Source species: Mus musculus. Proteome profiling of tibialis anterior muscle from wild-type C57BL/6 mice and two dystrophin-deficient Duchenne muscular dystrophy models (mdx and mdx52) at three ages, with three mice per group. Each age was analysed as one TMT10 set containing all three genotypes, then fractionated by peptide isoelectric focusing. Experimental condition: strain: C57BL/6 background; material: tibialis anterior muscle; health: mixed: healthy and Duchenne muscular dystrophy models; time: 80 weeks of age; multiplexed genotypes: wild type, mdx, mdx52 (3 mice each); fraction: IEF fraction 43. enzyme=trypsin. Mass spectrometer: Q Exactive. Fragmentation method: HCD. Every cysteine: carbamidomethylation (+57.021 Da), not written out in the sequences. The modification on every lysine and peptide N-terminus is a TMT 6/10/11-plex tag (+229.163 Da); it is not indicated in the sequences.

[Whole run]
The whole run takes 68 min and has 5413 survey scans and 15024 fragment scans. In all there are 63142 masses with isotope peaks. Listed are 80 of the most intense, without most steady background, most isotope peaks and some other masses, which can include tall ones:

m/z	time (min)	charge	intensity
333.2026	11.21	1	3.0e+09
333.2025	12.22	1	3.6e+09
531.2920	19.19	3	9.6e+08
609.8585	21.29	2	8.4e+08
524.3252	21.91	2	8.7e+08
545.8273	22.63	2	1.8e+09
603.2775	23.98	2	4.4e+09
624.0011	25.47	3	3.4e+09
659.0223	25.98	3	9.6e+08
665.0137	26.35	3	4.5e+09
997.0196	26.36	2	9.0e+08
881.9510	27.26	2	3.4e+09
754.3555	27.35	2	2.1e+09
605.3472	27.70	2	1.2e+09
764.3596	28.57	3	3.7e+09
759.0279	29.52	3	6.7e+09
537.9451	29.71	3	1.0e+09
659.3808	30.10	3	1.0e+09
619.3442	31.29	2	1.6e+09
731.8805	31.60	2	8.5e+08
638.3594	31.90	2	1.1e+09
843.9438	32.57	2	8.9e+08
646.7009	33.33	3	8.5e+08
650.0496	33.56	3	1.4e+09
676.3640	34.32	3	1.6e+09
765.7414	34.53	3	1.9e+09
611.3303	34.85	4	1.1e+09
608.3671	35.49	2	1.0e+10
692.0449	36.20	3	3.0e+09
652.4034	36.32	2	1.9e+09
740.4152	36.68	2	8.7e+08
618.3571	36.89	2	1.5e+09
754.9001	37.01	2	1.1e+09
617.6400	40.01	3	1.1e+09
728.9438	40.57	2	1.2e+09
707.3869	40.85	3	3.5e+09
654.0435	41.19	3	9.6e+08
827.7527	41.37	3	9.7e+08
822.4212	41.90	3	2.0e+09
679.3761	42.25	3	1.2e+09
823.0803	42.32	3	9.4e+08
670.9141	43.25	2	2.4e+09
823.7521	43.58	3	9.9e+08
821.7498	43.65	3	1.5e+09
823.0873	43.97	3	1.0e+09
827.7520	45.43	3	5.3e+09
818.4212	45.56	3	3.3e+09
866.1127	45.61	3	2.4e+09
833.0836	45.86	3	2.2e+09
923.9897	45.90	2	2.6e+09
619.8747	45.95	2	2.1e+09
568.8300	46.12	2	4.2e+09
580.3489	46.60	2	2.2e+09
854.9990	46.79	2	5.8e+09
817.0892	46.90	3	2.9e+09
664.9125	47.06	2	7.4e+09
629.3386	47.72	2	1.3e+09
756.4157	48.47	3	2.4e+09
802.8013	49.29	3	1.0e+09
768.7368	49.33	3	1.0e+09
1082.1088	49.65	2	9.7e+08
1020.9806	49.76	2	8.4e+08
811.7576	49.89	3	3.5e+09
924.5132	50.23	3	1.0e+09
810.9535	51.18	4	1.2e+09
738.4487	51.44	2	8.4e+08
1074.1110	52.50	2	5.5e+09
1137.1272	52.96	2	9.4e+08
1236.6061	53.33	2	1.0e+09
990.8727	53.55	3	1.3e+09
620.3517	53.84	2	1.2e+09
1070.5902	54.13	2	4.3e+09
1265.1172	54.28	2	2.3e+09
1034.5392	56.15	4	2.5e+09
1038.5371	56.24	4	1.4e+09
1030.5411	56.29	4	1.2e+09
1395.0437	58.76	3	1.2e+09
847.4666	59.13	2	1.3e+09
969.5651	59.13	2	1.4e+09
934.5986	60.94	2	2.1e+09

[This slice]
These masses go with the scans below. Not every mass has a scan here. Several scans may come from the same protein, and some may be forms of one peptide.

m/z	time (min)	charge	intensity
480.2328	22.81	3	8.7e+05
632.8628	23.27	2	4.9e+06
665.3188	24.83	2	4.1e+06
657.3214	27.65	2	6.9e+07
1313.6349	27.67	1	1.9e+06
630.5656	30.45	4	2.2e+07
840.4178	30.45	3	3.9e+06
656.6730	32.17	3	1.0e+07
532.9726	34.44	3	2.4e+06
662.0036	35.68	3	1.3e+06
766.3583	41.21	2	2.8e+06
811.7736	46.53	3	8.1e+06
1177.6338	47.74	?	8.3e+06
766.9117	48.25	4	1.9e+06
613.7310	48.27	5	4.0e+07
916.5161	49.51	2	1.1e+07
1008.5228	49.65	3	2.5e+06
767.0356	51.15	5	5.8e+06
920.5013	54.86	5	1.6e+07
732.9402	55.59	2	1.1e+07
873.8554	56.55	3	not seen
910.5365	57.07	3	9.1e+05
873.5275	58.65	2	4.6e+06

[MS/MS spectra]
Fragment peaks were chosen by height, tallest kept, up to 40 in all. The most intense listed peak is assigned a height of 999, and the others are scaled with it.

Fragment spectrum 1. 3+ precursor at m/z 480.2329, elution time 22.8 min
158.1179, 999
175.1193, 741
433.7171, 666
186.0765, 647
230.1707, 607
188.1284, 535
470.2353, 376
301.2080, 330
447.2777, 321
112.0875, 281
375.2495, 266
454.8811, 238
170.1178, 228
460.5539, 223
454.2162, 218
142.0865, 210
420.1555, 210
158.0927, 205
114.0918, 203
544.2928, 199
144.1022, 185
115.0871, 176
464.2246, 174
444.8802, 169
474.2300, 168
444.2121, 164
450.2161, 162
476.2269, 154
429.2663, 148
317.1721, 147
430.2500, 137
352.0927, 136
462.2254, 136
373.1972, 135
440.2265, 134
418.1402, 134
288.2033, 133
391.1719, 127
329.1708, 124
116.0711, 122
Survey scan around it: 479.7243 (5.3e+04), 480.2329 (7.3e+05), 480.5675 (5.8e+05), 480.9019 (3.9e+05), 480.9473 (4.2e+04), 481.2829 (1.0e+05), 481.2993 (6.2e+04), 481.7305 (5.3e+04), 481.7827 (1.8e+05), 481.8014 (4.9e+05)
Call: no reliable match

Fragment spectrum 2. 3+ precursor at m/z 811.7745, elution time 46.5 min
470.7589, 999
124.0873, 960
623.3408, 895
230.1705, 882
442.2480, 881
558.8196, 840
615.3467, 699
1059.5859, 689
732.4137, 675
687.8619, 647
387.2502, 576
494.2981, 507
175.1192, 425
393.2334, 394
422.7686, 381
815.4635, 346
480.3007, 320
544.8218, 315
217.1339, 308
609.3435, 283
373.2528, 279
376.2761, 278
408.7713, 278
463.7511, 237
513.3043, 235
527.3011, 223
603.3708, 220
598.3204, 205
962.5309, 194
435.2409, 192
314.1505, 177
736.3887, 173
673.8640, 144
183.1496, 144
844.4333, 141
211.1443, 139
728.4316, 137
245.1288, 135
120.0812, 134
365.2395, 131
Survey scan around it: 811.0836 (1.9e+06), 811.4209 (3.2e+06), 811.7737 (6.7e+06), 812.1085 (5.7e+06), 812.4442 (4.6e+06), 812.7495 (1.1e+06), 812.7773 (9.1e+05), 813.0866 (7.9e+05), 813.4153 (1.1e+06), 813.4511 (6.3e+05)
Call: KGEAE[+14.0157]EEEPFSLPLTER
Confidence in the match: 90%
Fragment assignments:
470.7589, 999 "?"
124.0873, 960 "?"
623.3408, 895 "b7++"
230.1705, 882 "cleaved tag"
442.2480, 881 "?"
558.8196, 840 "b6++"
615.3467, 699 "y5"
1059.5859, 689 "y9"
732.4137, 675 "?"
687.8619, 647 "b8++"
387.2502, 576 "b3++"
494.2981, 507 "b5++"
175.1192, 425 "y1"
393.2334, 394 "?"
422.7686, 381 "b4++"
815.4635, 346 "y7"
480.3007, 320 "?"
544.8218, 315 "?"
217.1339, 308 "PF-CO internal"
609.3435, 283 "?"
373.2528, 279 "?"
376.2761, 278 "?"
408.7713, 278 "?"
463.7511, 237 "?"
513.3043, 235 "?"
527.3011, 223 "?"
603.3708, 220 "?"
598.3204, 205 "y5-NH3"
962.5309, 194 "y8"
435.2409, 192 "?"
314.1505, 177 "?"
736.3887, 173 "b9++"
673.8640, 144 "?"
183.1496, 144 "LP-CO internal"
844.4333, 141 "b11-H2O++"
211.1443, 139 "LP internal"
728.4316, 137 "y6"
245.1288, 135 "PF internal"
120.0812, 134 "imm(F)"
365.2395, 131 "?"

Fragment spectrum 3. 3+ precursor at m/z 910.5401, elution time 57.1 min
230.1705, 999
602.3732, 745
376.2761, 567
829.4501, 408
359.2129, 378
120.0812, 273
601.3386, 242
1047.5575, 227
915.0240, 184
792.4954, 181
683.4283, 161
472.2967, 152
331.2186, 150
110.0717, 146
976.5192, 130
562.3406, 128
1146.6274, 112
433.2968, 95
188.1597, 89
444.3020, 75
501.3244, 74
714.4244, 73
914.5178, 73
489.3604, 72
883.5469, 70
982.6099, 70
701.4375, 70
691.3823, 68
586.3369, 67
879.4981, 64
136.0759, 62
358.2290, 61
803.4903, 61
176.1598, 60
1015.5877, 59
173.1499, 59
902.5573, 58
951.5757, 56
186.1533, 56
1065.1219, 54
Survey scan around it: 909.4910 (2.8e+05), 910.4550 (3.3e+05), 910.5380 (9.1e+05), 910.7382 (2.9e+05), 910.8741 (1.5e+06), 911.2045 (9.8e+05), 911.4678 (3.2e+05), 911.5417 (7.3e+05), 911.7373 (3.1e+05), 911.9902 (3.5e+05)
Call: EIELDFAVPLKDVTVPEK
Confidence in the match: 99%
Fragment assignments:
230.1705, 999 "cleaved tag"
602.3732, 745 "y3"
376.2761, 567 "y1"
829.4501, 408 "b5"
359.2129, 378 "b1"
120.0812, 273 "imm(F)"
601.3386, 242 "b3"
1047.5575, 227 "b7"
915.0240, 184 "b12++"
792.4954, 181 "y10++"
683.4283, 161 "y4-H2O"
472.2967, 152 "b2"
331.2186, 150 "a1"
110.0717, 146 "?"
976.5192, 130 "b6"
562.3406, 128 "?"
1146.6274, 112 "b8"
433.2968, 95 "?"
188.1597, 89 "?"
444.3020, 75 "a2"
501.3244, 74 "?"
714.4244, 73 "b4"
914.5178, 73 "?"
489.3604, 72 "?"
883.5469, 70 "y6-H2O"
982.6099, 70 "?"
701.4375, 70 "y4"
691.3823, 68 "?"
586.3369, 67 "?"
879.4981, 64 "?"
136.0759, 62 "?"
358.2290, 61 "?"
803.4903, 61 "?"
176.1598, 60 "?"
1015.5877, 59 "?"
173.1499, 59 "?"
902.5573, 58 "?"
951.5757, 56 "?"
186.1533, 56 "?"
1065.1219, 54 "?"

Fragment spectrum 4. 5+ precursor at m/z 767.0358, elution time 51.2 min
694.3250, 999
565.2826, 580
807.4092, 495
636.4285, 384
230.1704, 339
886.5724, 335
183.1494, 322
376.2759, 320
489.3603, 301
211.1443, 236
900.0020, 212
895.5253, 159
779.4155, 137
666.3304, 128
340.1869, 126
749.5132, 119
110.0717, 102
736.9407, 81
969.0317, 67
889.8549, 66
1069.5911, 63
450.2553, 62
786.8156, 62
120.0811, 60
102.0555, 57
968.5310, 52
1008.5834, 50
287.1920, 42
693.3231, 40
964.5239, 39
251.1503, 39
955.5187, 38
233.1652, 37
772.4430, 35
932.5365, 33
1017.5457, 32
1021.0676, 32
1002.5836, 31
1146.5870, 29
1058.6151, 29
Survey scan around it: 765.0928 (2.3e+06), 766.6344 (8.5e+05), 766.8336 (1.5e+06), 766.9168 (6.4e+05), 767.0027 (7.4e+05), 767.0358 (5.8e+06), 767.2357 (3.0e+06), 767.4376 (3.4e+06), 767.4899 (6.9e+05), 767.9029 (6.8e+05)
Call: GYDEIPLEPNDKTEILKEGN[+0.9840]HLFLK isolated at M+1
Confidence in the match: 85%
Other candidates: GYDEIPLEPN[+0.9840]DKTEILKEGNHLFLK isolated at M+1 5%
Fragment assignments (best match):
694.3250, 999 "b4"
565.2826, 580 "b3"
807.4092, 495 "b5"
636.4285, 384 "y3"
230.1704, 339 "cleaved tag"
886.5724, 335 "y5"
183.1494, 322 "IP-CO internal"
376.2759, 320 "y1"
489.3603, 301 "y2"
211.1443, 236 "IP internal"
900.0020, 212 "?"
895.5253, 159 "y17+++"
779.4155, 137 "a5"
666.3304, 128 "a4"
340.1869, 126 "EIP internal"
749.5132, 119 "y4"
110.0717, 102 "imm(H)"
736.9407, 81 "?"
969.0317, 67 "?"
889.8549, 66 "?"
1069.5911, 63 "?"
450.2553, 62 "b2"
786.8156, 62 "y14+++"
120.0811, 60 "imm(F)"
102.0555, 57 "imm(E)"
968.5310, 52 "?"
1008.5834, 50 "y20+++"
287.1920, 42 "b1"
693.3231, 40 "?"
964.5239, 39 "?"
251.1503, 39 "HL internal"
955.5187, 38 "?"
233.1652, 37 "?"
772.4430, 35 "?"
932.5365, 33 "?"
1017.5457, 32 "b7"
1021.0676, 32 "?"
1002.5836, 31 "?"
1146.5870, 29 "b8"
1058.6151, 29 "y7"

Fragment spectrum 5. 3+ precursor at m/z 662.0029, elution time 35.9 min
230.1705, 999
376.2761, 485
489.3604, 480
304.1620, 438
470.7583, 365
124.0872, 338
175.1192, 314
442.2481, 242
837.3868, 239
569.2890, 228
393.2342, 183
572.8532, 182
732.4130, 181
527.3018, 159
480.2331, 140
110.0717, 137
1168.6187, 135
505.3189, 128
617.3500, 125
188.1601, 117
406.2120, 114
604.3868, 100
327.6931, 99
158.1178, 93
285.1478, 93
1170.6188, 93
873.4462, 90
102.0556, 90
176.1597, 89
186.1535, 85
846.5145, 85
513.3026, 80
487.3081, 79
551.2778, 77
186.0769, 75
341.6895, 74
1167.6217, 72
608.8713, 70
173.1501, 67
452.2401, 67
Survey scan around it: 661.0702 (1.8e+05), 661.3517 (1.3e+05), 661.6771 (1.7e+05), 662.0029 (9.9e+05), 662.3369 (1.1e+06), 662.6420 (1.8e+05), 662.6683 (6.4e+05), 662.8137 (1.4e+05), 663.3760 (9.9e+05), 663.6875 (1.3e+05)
Call: H[+15.9949]GEIESNVNLQVDER
Confidence in the match: 40%
Fragment assignments:
230.1705, 999 "cleaved tag"
376.2761, 485 "?"
489.3604, 480 "?"
304.1620, 438 "y2"
470.7583, 365 "?"
124.0872, 338 "?"
175.1192, 314 "y1"
442.2481, 242 "?"
837.3868, 239 "?"
569.2890, 228 "b3"
393.2342, 183 "?"
572.8532, 182 "?"
732.4130, 181 "?"
527.3018, 159 "?"
480.2331, 140 "?"
110.0717, 137 "imm(H)"
1168.6187, 135 "?"
505.3189, 128 "?"
617.3500, 125 "?"
188.1601, 117 "?"
406.2120, 114 "b5++"
604.3868, 100 "?"
327.6931, 99 "?"
158.1178, 93 "?"
285.1478, 93 "b3++"
1170.6188, 93 "?"
873.4462, 90 "y7"
102.0556, 90 "imm(E)"
176.1597, 89 "?"
186.1535, 85 "?"
846.5145, 85 "?"
513.3026, 80 "?"
487.3081, 79 "?"
551.2778, 77 "b3-H2O"
186.0769, 75 "?"
341.6895, 74 "b4++"
1167.6217, 72 "?"
608.8713, 70 "?"
173.1501, 67 "?"
452.2401, 67 "?"

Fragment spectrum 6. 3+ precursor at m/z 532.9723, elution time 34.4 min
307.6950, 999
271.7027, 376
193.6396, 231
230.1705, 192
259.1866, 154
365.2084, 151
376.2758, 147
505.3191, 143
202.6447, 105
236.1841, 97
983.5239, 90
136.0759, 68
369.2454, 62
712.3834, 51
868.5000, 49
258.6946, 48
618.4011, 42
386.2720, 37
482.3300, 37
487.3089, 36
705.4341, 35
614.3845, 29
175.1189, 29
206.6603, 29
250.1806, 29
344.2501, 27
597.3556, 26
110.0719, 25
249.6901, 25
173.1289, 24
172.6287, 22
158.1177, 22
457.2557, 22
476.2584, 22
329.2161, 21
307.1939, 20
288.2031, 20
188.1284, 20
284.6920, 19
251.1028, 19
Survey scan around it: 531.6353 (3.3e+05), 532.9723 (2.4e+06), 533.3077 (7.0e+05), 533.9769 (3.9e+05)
Call: RLN[+0.9840]DYSIEK
Confidence in the match: 99%
Fragment assignments:
307.6950, 999 "b3++"
271.7027, 376 "?"
193.6396, 231 "b1++"
230.1705, 192 "cleaved tag"
259.1866, 154 "?"
365.2084, 151 "b4++"
376.2758, 147 "y1"
505.3191, 143 "y2"
202.6447, 105 "?"
236.1841, 97 "?"
983.5239, 90 "y6"
136.0759, 68 "imm(Y)"
369.2454, 62 "?"
712.3834, 51 "b4-NH3"
868.5000, 49 "y5"
258.6946, 48 "?"
618.4011, 42 "y3"
386.2720, 37 "b1"
482.3300, 37 "b2-NH3"
487.3089, 36 "y2-H2O"
705.4341, 35 "y4"
614.3845, 29 "b3"
175.1189, 29 "?"
206.6603, 29 "?"
250.1806, 29 "b2++"
344.2501, 27 "?"
597.3556, 26 "b3-NH3"
110.0719, 25 "?"
249.6901, 25 "?"
173.1289, 24 "?"
172.6287, 22 "?"
158.1177, 22 "?"
457.2557, 22 "?"
476.2584, 22 "?"
329.2161, 21 "?"
307.1939, 20 "?"
288.2031, 20 "?"
188.1284, 20 "?"
284.6920, 19 "?"
251.1028, 19 "YS internal"

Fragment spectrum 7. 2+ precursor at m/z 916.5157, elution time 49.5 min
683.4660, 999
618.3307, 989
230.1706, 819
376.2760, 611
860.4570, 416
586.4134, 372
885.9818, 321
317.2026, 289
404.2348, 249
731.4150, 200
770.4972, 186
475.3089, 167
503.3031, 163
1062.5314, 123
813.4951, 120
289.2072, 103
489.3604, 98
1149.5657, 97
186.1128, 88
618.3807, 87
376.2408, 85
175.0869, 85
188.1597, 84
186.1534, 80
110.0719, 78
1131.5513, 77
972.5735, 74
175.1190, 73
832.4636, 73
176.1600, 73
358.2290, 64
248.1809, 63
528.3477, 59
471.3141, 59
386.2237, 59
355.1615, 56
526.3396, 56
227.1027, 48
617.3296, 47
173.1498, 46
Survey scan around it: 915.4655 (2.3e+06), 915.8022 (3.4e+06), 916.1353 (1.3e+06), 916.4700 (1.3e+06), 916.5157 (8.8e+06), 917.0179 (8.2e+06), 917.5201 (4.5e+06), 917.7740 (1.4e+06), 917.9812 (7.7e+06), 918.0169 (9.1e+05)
Call: SSVDLEW[+15.9949]SPPLK
Confidence in the match: 90%
Fragment assignments:
683.4660, 999 "y4"
618.3307, 989 "b4"
230.1706, 819 "cleaved tag"
376.2760, 611 "y1"
860.4570, 416 "b6"
586.4134, 372 "y3"
885.9818, 321 "?"
317.2026, 289 "b1"
404.2348, 249 "b2"
731.4150, 200 "b5"
770.4972, 186 "y5"
475.3089, 167 "a3"
503.3031, 163 "b3"
1062.5314, 123 "b7"
813.4951, 120 "?"
289.2072, 103 "a1"
489.3604, 98 "y2"
1149.5657, 97 "b8"
186.1128, 88 "?"
618.3807, 87 "?"
376.2408, 85 "a2"
175.0869, 85 "?"
188.1597, 84 "?"
186.1534, 80 "?"
110.0719, 78 "?"
1131.5513, 77 "b8-H2O"
972.5735, 74 "y6"
175.1190, 73 "?"
832.4636, 73 "a6"
176.1600, 73 "?"
358.2290, 64 "?"
248.1809, 63 "?"
528.3477, 59 "?"
471.3141, 59 "?"
386.2237, 59 "b2-H2O"
355.1615, 56 "?"
526.3396, 56 "?"
227.1027, 48 "?"
617.3296, 47 "?"
173.1498, 46 "?"

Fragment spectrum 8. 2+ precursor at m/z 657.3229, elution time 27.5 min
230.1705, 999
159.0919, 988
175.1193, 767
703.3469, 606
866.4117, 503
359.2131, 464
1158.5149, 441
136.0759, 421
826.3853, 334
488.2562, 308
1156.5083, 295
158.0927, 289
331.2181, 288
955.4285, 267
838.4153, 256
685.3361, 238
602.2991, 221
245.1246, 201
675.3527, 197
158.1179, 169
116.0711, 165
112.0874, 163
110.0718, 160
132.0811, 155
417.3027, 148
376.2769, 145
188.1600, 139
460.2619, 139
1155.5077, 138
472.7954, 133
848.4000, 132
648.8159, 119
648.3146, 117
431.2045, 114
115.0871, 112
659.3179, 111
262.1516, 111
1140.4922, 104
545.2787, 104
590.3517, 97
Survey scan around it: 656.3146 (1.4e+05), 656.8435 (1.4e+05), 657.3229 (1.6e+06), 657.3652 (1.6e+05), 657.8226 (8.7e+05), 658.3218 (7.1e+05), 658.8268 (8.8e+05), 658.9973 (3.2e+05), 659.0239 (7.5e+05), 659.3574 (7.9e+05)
Call: EEGGTYWSR
Confidence in the match: 99%
Fragment assignments:
230.1705, 999 "cleaved tag"
159.0919, 988 "imm(W)"
175.1193, 767 "y1"
703.3469, 606 "b5"
866.4117, 503 "b6"
359.2131, 464 "b1"
1158.5149, 441 "?"
136.0759, 421 "imm(Y)"
826.3853, 334 "y7"
488.2562, 308 "b2"
1156.5083, 295 "?"
158.0927, 289 "y1-NH3"
331.2181, 288 "a1"
955.4285, 267 "y8"
838.4153, 256 "a6"
685.3361, 238 "b5-H2O"
602.2991, 221 "b4"
245.1246, 201 "y2-NH3"
675.3527, 197 "a5"
158.1179, 169 "?"
116.0711, 165 "?"
112.0874, 163 "imm(R-NH3)"
110.0718, 160 "?"
132.0811, 155 "?"
417.3027, 148 "?"
376.2769, 145 "?"
188.1600, 139 "?"
460.2619, 139 "a2"
1155.5077, 138 "?"
472.7954, 133 "?"
848.4000, 132 "b6-H2O"
648.8159, 119 "prec-H2O++ 13C"
648.3146, 117 "prec-H2O++"
431.2045, 114 "y3-NH3"
115.0871, 112 "?"
659.3179, 111 "?"
262.1516, 111 "y2"
1140.4922, 104 "?"
545.2787, 104 "b3"
590.3517, 97 "?"

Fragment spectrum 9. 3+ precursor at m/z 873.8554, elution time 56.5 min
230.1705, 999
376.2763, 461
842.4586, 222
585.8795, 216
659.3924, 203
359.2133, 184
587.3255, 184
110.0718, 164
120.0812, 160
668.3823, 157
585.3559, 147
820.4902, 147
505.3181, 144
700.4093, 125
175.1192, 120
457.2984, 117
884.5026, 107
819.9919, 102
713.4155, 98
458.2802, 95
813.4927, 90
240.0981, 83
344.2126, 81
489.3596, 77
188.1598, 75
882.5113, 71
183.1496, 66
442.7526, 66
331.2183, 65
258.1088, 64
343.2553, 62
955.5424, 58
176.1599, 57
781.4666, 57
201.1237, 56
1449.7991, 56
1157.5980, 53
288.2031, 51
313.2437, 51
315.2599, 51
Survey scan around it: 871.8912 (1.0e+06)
Call: EVELLKPIE[+14.0157]DVTIYEK
Confidence in the match: 65%
Other candidates: EVELLKPIED[+14.0157]VTIYEK 20%
Fragment assignments (best match):
230.1705, 999 "cleaved tag"
376.2763, 461 "y1"
842.4586, 222 "?"
585.8795, 216 "b6++"
659.3924, 203 "?"
359.2133, 184 "b1"
587.3255, 184 "b3"
110.0718, 164 "?"
120.0812, 160 "?"
668.3823, 157 "y3"
585.3559, 147 "?"
820.4902, 147 "b10++ 13C"
505.3181, 144 "y2"
700.4093, 125 "b4"
175.1192, 120 "?"
457.2984, 117 "?"
884.5026, 107 "?"
819.9919, 102 "b10++"
713.4155, 98 "?"
458.2802, 95 "b2"
813.4927, 90 "b5"
240.0981, 83 "?"
344.2126, 81 "?"
489.3596, 77 "?"
188.1598, 75 "?"
882.5113, 71 "y5"
183.1496, 66 "?"
442.7526, 66 "?"
331.2183, 65 "a1"
258.1088, 64 "?"
343.2553, 62 "?"
955.5424, 58 "?"
176.1599, 57 "?"
781.4666, 57 "y4"
201.1237, 56 "?"
1449.7991, 56 "y10"
1157.5980, 53 "?"
288.2031, 51 "?"
313.2437, 51 "?"
315.2599, 51 "?"

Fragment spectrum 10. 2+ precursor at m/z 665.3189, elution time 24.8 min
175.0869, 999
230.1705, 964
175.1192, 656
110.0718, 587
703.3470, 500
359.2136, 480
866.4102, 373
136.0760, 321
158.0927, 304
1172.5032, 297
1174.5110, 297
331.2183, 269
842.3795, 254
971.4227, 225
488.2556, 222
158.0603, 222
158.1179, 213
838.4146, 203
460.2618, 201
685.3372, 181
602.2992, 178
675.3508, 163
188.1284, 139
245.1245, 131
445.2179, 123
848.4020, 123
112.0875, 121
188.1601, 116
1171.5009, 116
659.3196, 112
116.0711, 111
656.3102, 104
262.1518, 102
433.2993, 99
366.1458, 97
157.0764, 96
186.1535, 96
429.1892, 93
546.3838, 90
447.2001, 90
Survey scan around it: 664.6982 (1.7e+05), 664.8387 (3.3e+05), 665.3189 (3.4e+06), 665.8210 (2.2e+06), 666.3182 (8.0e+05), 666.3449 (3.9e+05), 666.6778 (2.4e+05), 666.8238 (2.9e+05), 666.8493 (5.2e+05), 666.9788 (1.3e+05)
Compared with scan 8, the neutral mass is about 15.99 Da heavier. The peaks in common include scan 8's b1, b2, b4, b5, b6, y1 and y2. Moved by the same mass: scan 8's y7 to 842.3795, y8 to 971.4227.
Call: EEGGTYW[+15.9949]SR
Confidence in the match: 90%
Fragment assignments:
175.0869, 999 "?"
230.1705, 964 "cleaved tag"
175.1192, 656 "y1"
110.0718, 587 "?"
703.3470, 500 "b5"
359.2136, 480 "b1"
866.4102, 373 "b6"
136.0760, 321 "imm(Y)"
158.0927, 304 "y1-NH3"
1172.5032, 297 "?"
1174.5110, 297 "?"
331.2183, 269 "a1"
842.3795, 254 "y7"
971.4227, 225 "y8"
488.2556, 222 "b2"
158.0603, 222 "?"
158.1179, 213 "?"
838.4146, 203 "a6"
460.2618, 201 "a2"
685.3372, 181 "b5-H2O"
602.2992, 178 "b4"
675.3508, 163 "a5"
188.1284, 139 "?"
245.1245, 131 "y2-NH3"
445.2179, 123 "?"
848.4020, 123 "b6-H2O"
112.0875, 121 "imm(R-NH3)"
188.1601, 116 "?"
1171.5009, 116 "?"
659.3196, 112 "?"
116.0711, 111 "?"
656.3102, 104 "prec-H2O++"
262.1518, 102 "y2"
433.2993, 99 "?"
366.1458, 97 "YW[+15.9949] internal"
157.0764, 96 "?"
186.1535, 96 "?"
429.1892, 93 "?"
546.3838, 90 "?"
447.2001, 90 "y3-NH3"

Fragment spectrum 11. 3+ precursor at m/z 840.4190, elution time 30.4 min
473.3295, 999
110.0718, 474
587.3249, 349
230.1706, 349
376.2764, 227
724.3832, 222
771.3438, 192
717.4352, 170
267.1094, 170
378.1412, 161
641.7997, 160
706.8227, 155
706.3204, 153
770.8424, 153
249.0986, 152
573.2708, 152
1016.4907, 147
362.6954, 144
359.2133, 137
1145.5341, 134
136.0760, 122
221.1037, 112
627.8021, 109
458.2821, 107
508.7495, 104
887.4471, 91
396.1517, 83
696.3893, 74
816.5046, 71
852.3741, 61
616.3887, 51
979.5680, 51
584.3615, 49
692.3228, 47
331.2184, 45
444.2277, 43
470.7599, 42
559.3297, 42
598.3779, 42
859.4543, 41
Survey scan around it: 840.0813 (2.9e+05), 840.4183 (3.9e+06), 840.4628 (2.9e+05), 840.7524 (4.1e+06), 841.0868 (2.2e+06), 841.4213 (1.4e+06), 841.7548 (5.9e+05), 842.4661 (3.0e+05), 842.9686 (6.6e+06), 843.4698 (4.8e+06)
Call: EVEHYEEHEEYVTE[+14.0157]PK
Confidence in the match: 90%
Fragment assignments:
473.3295, 999 "y2"
110.0718, 474 "imm(H)"
587.3249, 349 "b3"
230.1706, 349 "cleaved tag"
376.2764, 227 "y1"
724.3832, 222 "b4"
771.3438, 192 "b10++ 13C"
717.4352, 170 "y4"
267.1094, 170 "EH internal"
378.1412, 161 "EEH-H2O internal"
641.7997, 160 "b8++"
706.8227, 155 "b9++ 13C"
706.3204, 153 "b9++"
770.8424, 153 "b10++"
249.0986, 152 "EH-H2O internal"
573.2708, 152 "b7++"
1016.4907, 147 "b6"
362.6954, 144 "b4++"
359.2133, 137 "b1"
1145.5341, 134 "b7"
136.0760, 122 "imm(Y)"
221.1037, 112 "?"
627.8021, 109 "?"
458.2821, 107 "b2"
508.7495, 104 "b6++"
887.4471, 91 "b5"
396.1517, 83 "EEH internal"
696.3893, 74 "a4"
816.5046, 71 "y5"
852.3741, 61 "b11++"
616.3887, 51 "y3"
979.5680, 51 "y6"
584.3615, 49 "?"
692.3228, 47 "?"
331.2184, 45 "a1"
444.2277, 43 "b5++"
470.7599, 42 "?"
559.3297, 42 "a3"
598.3779, 42 "y3-H2O"
859.4543, 41 "a5"

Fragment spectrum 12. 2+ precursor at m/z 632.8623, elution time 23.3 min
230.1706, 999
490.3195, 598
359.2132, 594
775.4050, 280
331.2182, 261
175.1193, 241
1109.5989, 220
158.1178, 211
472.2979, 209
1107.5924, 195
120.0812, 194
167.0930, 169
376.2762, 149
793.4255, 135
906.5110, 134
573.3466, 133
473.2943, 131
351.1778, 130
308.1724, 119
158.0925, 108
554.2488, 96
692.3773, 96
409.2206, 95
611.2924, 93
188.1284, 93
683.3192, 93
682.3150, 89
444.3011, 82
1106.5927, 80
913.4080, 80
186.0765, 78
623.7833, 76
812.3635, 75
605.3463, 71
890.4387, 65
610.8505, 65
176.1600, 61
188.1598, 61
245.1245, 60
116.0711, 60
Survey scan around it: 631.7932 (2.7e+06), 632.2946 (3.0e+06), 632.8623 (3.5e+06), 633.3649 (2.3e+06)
Call: ELTSDNK
Confidence in the match: 99%
Fragment assignments:
230.1706, 999 "cleaved tag"
490.3195, 598 "y2"
359.2132, 594 "b1"
775.4050, 280 "b5"
331.2182, 261 "a1"
175.1193, 241 "?"
1109.5989, 220 "?"
158.1178, 211 "?"
472.2979, 209 "b2"
1107.5924, 195 "?"
120.0812, 194 "?"
167.0930, 169 "?"
376.2762, 149 "y1"
793.4255, 135 "y5"
906.5110, 134 "y6"
573.3466, 133 "b3"
473.2943, 131 "y2-NH3"
351.1778, 130 "?"
308.1724, 119 "?"
158.0925, 108 "?"
554.2488, 96 "?"
692.3773, 96 "y4"
409.2206, 95 "?"
611.2924, 93 "?"
188.1284, 93 "?"
683.3192, 93 "?"
682.3150, 89 "?"
444.3011, 82 "a2"
1106.5927, 80 "?"
913.4080, 80 "?"
186.0765, 78 "?"
623.7833, 76 "?"
812.3635, 75 "?"
605.3463, 71 "y3"
890.4387, 65 "?"
610.8505, 65 "?"
176.1600, 61 "?"
188.1598, 61 "?"
245.1245, 60 "?"
116.0711, 60 "?"

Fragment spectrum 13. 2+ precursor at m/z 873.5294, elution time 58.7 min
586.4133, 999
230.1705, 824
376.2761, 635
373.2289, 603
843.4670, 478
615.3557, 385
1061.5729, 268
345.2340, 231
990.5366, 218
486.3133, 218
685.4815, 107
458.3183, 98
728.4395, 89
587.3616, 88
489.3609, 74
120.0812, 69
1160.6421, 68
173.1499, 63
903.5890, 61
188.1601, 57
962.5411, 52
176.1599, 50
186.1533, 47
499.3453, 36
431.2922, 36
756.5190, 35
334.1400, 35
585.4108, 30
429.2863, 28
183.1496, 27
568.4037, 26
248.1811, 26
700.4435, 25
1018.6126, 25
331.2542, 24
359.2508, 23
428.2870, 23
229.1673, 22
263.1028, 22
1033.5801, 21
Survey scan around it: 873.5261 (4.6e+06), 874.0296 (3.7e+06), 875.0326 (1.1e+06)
Call: E[+14.0157]IELDFAVPLK
Confidence in the match: 90%
Fragment assignments:
586.4133, 999 "y3"
230.1705, 824 "cleaved tag"
376.2761, 635 "y1"
373.2289, 603 "b1"
843.4670, 478 "b5"
615.3557, 385 "b3"
1061.5729, 268 "b7"
345.2340, 231 "a1"
990.5366, 218 "b6"
486.3133, 218 "b2"
685.4815, 107 "y4"
458.3183, 98 "a2"
728.4395, 89 "b4"
587.3616, 88 "a3"
489.3609, 74 "y2"
120.0812, 69 "imm(F)"
1160.6421, 68 "b8"
173.1499, 63 "?"
903.5890, 61 "y6"
188.1601, 57 "?"
962.5411, 52 "a6"
176.1599, 50 "?"
186.1533, 47 "?"
499.3453, 36 "?"
431.2922, 36 "?"
756.5190, 35 "y5"
334.1400, 35 "DFA internal"
585.4108, 30 "?"
429.2863, 28 "?"
183.1496, 27 "?"
568.4037, 26 "y3-H2O"
248.1811, 26 "?"
700.4435, 25 "a4"
1018.6126, 25 "y7"
331.2542, 24 "?"
359.2508, 23 "y1-NH3"
428.2870, 23 "?"
229.1673, 22 "?"
263.1028, 22 "DF internal"
1033.5801, 21 "a7"

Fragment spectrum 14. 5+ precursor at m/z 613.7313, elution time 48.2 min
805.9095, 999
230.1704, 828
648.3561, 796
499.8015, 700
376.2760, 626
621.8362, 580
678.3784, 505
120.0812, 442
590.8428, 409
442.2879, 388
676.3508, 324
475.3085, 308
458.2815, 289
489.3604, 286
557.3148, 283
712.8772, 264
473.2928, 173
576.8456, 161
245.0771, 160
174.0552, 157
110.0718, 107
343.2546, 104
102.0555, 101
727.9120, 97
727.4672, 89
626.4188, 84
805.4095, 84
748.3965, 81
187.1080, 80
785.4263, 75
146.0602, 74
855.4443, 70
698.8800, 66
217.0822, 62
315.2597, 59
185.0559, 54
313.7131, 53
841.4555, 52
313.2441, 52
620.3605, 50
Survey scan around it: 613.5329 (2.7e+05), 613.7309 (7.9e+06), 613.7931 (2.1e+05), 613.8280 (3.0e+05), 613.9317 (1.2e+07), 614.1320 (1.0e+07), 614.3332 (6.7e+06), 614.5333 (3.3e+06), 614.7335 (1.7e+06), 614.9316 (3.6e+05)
Call: IDW[+31.9898]FKDEADVLEDDRTHIK
Confidence in the match: 90%
Fragment assignments:
805.9095, 999 "b9++"
230.1704, 828 "cleaved tag"
648.3561, 796 "b6++"
499.8015, 700 "y6++"
376.2760, 626 "y1"
621.8362, 580 "y8++"
678.3784, 505 "y9++"
120.0812, 442 "imm(F)"
590.8428, 409 "b5++"
442.2879, 388 "y5++"
676.3508, 324 "b3"
475.3085, 308 "?"
458.2815, 289 "b2"
489.3604, 286 "y2"
557.3148, 283 "y7++"
712.8772, 264 "b7++"
473.2928, 173 "KD internal"
576.8456, 161 "?"
245.0771, 160 "DE internal"
174.0552, 157 "?"
110.0718, 107 "imm(H)"
343.2546, 104 "b1"
102.0555, 101 "imm(E)"
727.9120, 97 "y10++"
727.4672, 89 "y4"
626.4188, 84 "y3"
805.4095, 84 "b4-H2O"
748.3965, 81 "b8++"
187.1080, 80 "?"
785.4263, 75 "y11++"
146.0602, 74 "?"
855.4443, 70 "b10++"
698.8800, 66 "?"
217.0822, 62 "DE-CO internal"
315.2597, 59 "a1"
185.0559, 54 "?"
313.7131, 53 "y3++"
841.4555, 52 "?"
313.2441, 52 "?"
620.3605, 50 "FKD internal"

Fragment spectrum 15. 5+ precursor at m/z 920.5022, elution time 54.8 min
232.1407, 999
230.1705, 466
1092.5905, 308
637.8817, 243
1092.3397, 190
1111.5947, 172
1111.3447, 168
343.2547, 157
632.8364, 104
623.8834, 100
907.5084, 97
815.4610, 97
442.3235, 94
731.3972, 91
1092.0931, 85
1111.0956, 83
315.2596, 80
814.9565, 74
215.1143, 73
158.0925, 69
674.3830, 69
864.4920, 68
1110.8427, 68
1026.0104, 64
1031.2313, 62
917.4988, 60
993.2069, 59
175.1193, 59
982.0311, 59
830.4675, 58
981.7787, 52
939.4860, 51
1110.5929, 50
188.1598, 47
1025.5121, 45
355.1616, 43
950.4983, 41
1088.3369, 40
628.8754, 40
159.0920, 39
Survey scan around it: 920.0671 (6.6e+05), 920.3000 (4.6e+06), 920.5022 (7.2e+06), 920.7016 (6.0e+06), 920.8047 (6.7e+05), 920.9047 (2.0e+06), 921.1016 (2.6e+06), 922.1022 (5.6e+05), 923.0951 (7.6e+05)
Call: LVCEVSKPGAEVIWYKGDEEIIETGRFEILTDGR isolated at M+2
Confidence in the match: 90%
Fragment assignments:
232.1407, 999 "y2"
230.1705, 466 "cleaved tag"
1092.5905, 308 "?"
637.8817, 243 "b7++"
1092.3397, 190 "?"
1111.5947, 172 "?"
1111.3447, 168 "?"
343.2547, 157 "b1"
632.8364, 104 "y11++"
623.8834, 100 "?"
907.5084, 97 "?"
815.4610, 97 "b11++ 13C"
442.3235, 94 "b2"
731.3972, 91 "b4"
1092.0931, 85 "?"
1111.0956, 83 "?"
315.2596, 80 "a1"
814.9565, 74 "b11++"
215.1143, 73 "y2-NH3"
158.0925, 69 "y1-NH3"
674.3830, 69 "y6"
864.4920, 68 "b12++"
1110.8427, 68 "?"
1026.0104, 64 "y18++ 13C"
1031.2313, 62 "?"
917.4988, 60 "b6"
993.2069, 59 "b20+++"
175.1193, 59 "y1"
982.0311, 59 "?"
830.4675, 58 "b5"
981.7787, 52 "?"
939.4860, 51 "y16++"
1110.5929, 50 "?"
188.1598, 47 "?"
1025.5121, 45 "y18++"
355.1616, 43 "PGAE internal"
950.4983, 41 "y8"
1088.3369, 40 "?"
628.8754, 40 "b7-H2O++"
159.0920, 39 "imm(W)"

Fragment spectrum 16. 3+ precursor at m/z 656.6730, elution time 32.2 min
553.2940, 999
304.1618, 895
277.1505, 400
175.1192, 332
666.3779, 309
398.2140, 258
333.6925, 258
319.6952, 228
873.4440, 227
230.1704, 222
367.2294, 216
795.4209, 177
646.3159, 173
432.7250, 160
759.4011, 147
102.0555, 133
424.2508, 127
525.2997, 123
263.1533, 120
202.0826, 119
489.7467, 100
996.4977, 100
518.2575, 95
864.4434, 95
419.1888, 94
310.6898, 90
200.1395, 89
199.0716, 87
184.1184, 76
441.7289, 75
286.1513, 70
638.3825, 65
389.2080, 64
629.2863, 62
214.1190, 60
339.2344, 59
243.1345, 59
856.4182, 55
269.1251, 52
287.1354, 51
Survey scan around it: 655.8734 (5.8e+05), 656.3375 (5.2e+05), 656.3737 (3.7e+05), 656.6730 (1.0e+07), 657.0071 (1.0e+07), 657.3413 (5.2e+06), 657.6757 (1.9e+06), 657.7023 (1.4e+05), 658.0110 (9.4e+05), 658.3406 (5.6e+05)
Call: HGEIESNVNLQVDER
Confidence in the match: 99%
Fragment assignments:
553.2940, 999 "b3"
304.1618, 895 "y2"
277.1505, 400 "b3++"
175.1192, 332 "y1"
666.3779, 309 "b4"
398.2140, 258 "b5++"
333.6925, 258 "b4++"
319.6952, 228 "?"
873.4440, 227 "y7"
230.1704, 222 "cleaved tag"
367.2294, 216 "b1"
795.4209, 177 "b5"
646.3159, 173 "y5"
432.7250, 160 "b6-H2O++"
759.4011, 147 "y6"
102.0555, 133 "imm(E)"
424.2508, 127 "b2"
525.2997, 123 "a3"
263.1533, 120 "?"
202.0826, 119 "SN internal"
489.7467, 100 "b7-H2O++"
996.4977, 100 "b7"
518.2575, 95 "y4"
864.4434, 95 "b6-H2O"
419.1888, 94 "y3"
310.6898, 90 "?"
200.1395, 89 "?"
199.0716, 87 "?"
184.1184, 76 "b1++"
441.7289, 75 "b6++"
286.1513, 70 "y2-H2O"
638.3825, 65 "a4"
389.2080, 64 "b5-H2O++"
629.2863, 62 "y5-NH3"
214.1190, 60 "NV internal"
339.2344, 59 "a1"
243.1345, 59 "EI internal"
856.4182, 55 "y7-NH3"
269.1251, 52 "?"
287.1354, 51 "y2-NH3"

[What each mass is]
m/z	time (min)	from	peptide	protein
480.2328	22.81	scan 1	unknown	-
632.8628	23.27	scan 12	ELTSDNK	Ttn
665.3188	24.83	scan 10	EEGGTYW[+15.9949]SR	Ttn
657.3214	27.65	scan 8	EEGGTYWSR	Ttn
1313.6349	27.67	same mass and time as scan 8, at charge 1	EEGGTYWSR	Ttn
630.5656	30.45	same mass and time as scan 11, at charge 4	EVEHYEEHEEYVTE[+14.0157]PK	Ttn
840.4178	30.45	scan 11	EVEHYEEHEEYVTE[+14.0157]PK	Ttn
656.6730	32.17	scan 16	HGEIESNVNLQVDER	Ttn
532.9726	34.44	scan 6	RLN[+0.9840]DYSIEK	Ttn
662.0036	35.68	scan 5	H[+15.9949]GEIESNVNLQVDER (only a guess)	Ttn, if the peptide is right
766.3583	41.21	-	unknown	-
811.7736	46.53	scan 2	KGEAE[+14.0157]EEEPFSLPLTER	Ttn
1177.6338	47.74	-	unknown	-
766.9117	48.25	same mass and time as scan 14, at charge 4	IDW[+31.9898]FKDEADVLEDDRTHIK	Ttn
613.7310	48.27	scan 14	IDW[+31.9898]FKDEADVLEDDRTHIK	Ttn
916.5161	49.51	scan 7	SSVDLEW[+15.9949]SPPLK	Ttn
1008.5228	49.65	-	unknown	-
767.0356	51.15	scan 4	GYDEIPLEPNDKTEILKEGN[+0.9840]HLFLK isolated at M+1	Ttn
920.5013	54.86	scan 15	LVCEVSKPGAEVIWYKGDEEIIETGRFEILTDGR isolated at M+2	Ttn
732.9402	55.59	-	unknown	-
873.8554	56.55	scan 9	EVELLKPIE[+14.0157]DVTIYEK (site uncertain)	Ttn
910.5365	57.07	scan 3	EIELDFAVPLKDVTVPEK	Ttn
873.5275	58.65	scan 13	E[+14.0157]IELDFAVPLK	Ttn

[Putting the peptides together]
- Scans 2, 3, 4, 6, 7, 8, 9, 10, 11, 12, 13, 14, 15 and 16: 13 peptides of Titin (Ttn, A2ASS6). These scans cover residues 8513-8519, 8761-8769, 9421-9435, 10649-10664, 13130-13154, 13185-13200, 13272-13289, 14271-14304, 16526-16542, 17428-17436, 18224-18235 and 18639-18657 of its 35213 residues. Scan 5 may belong here too.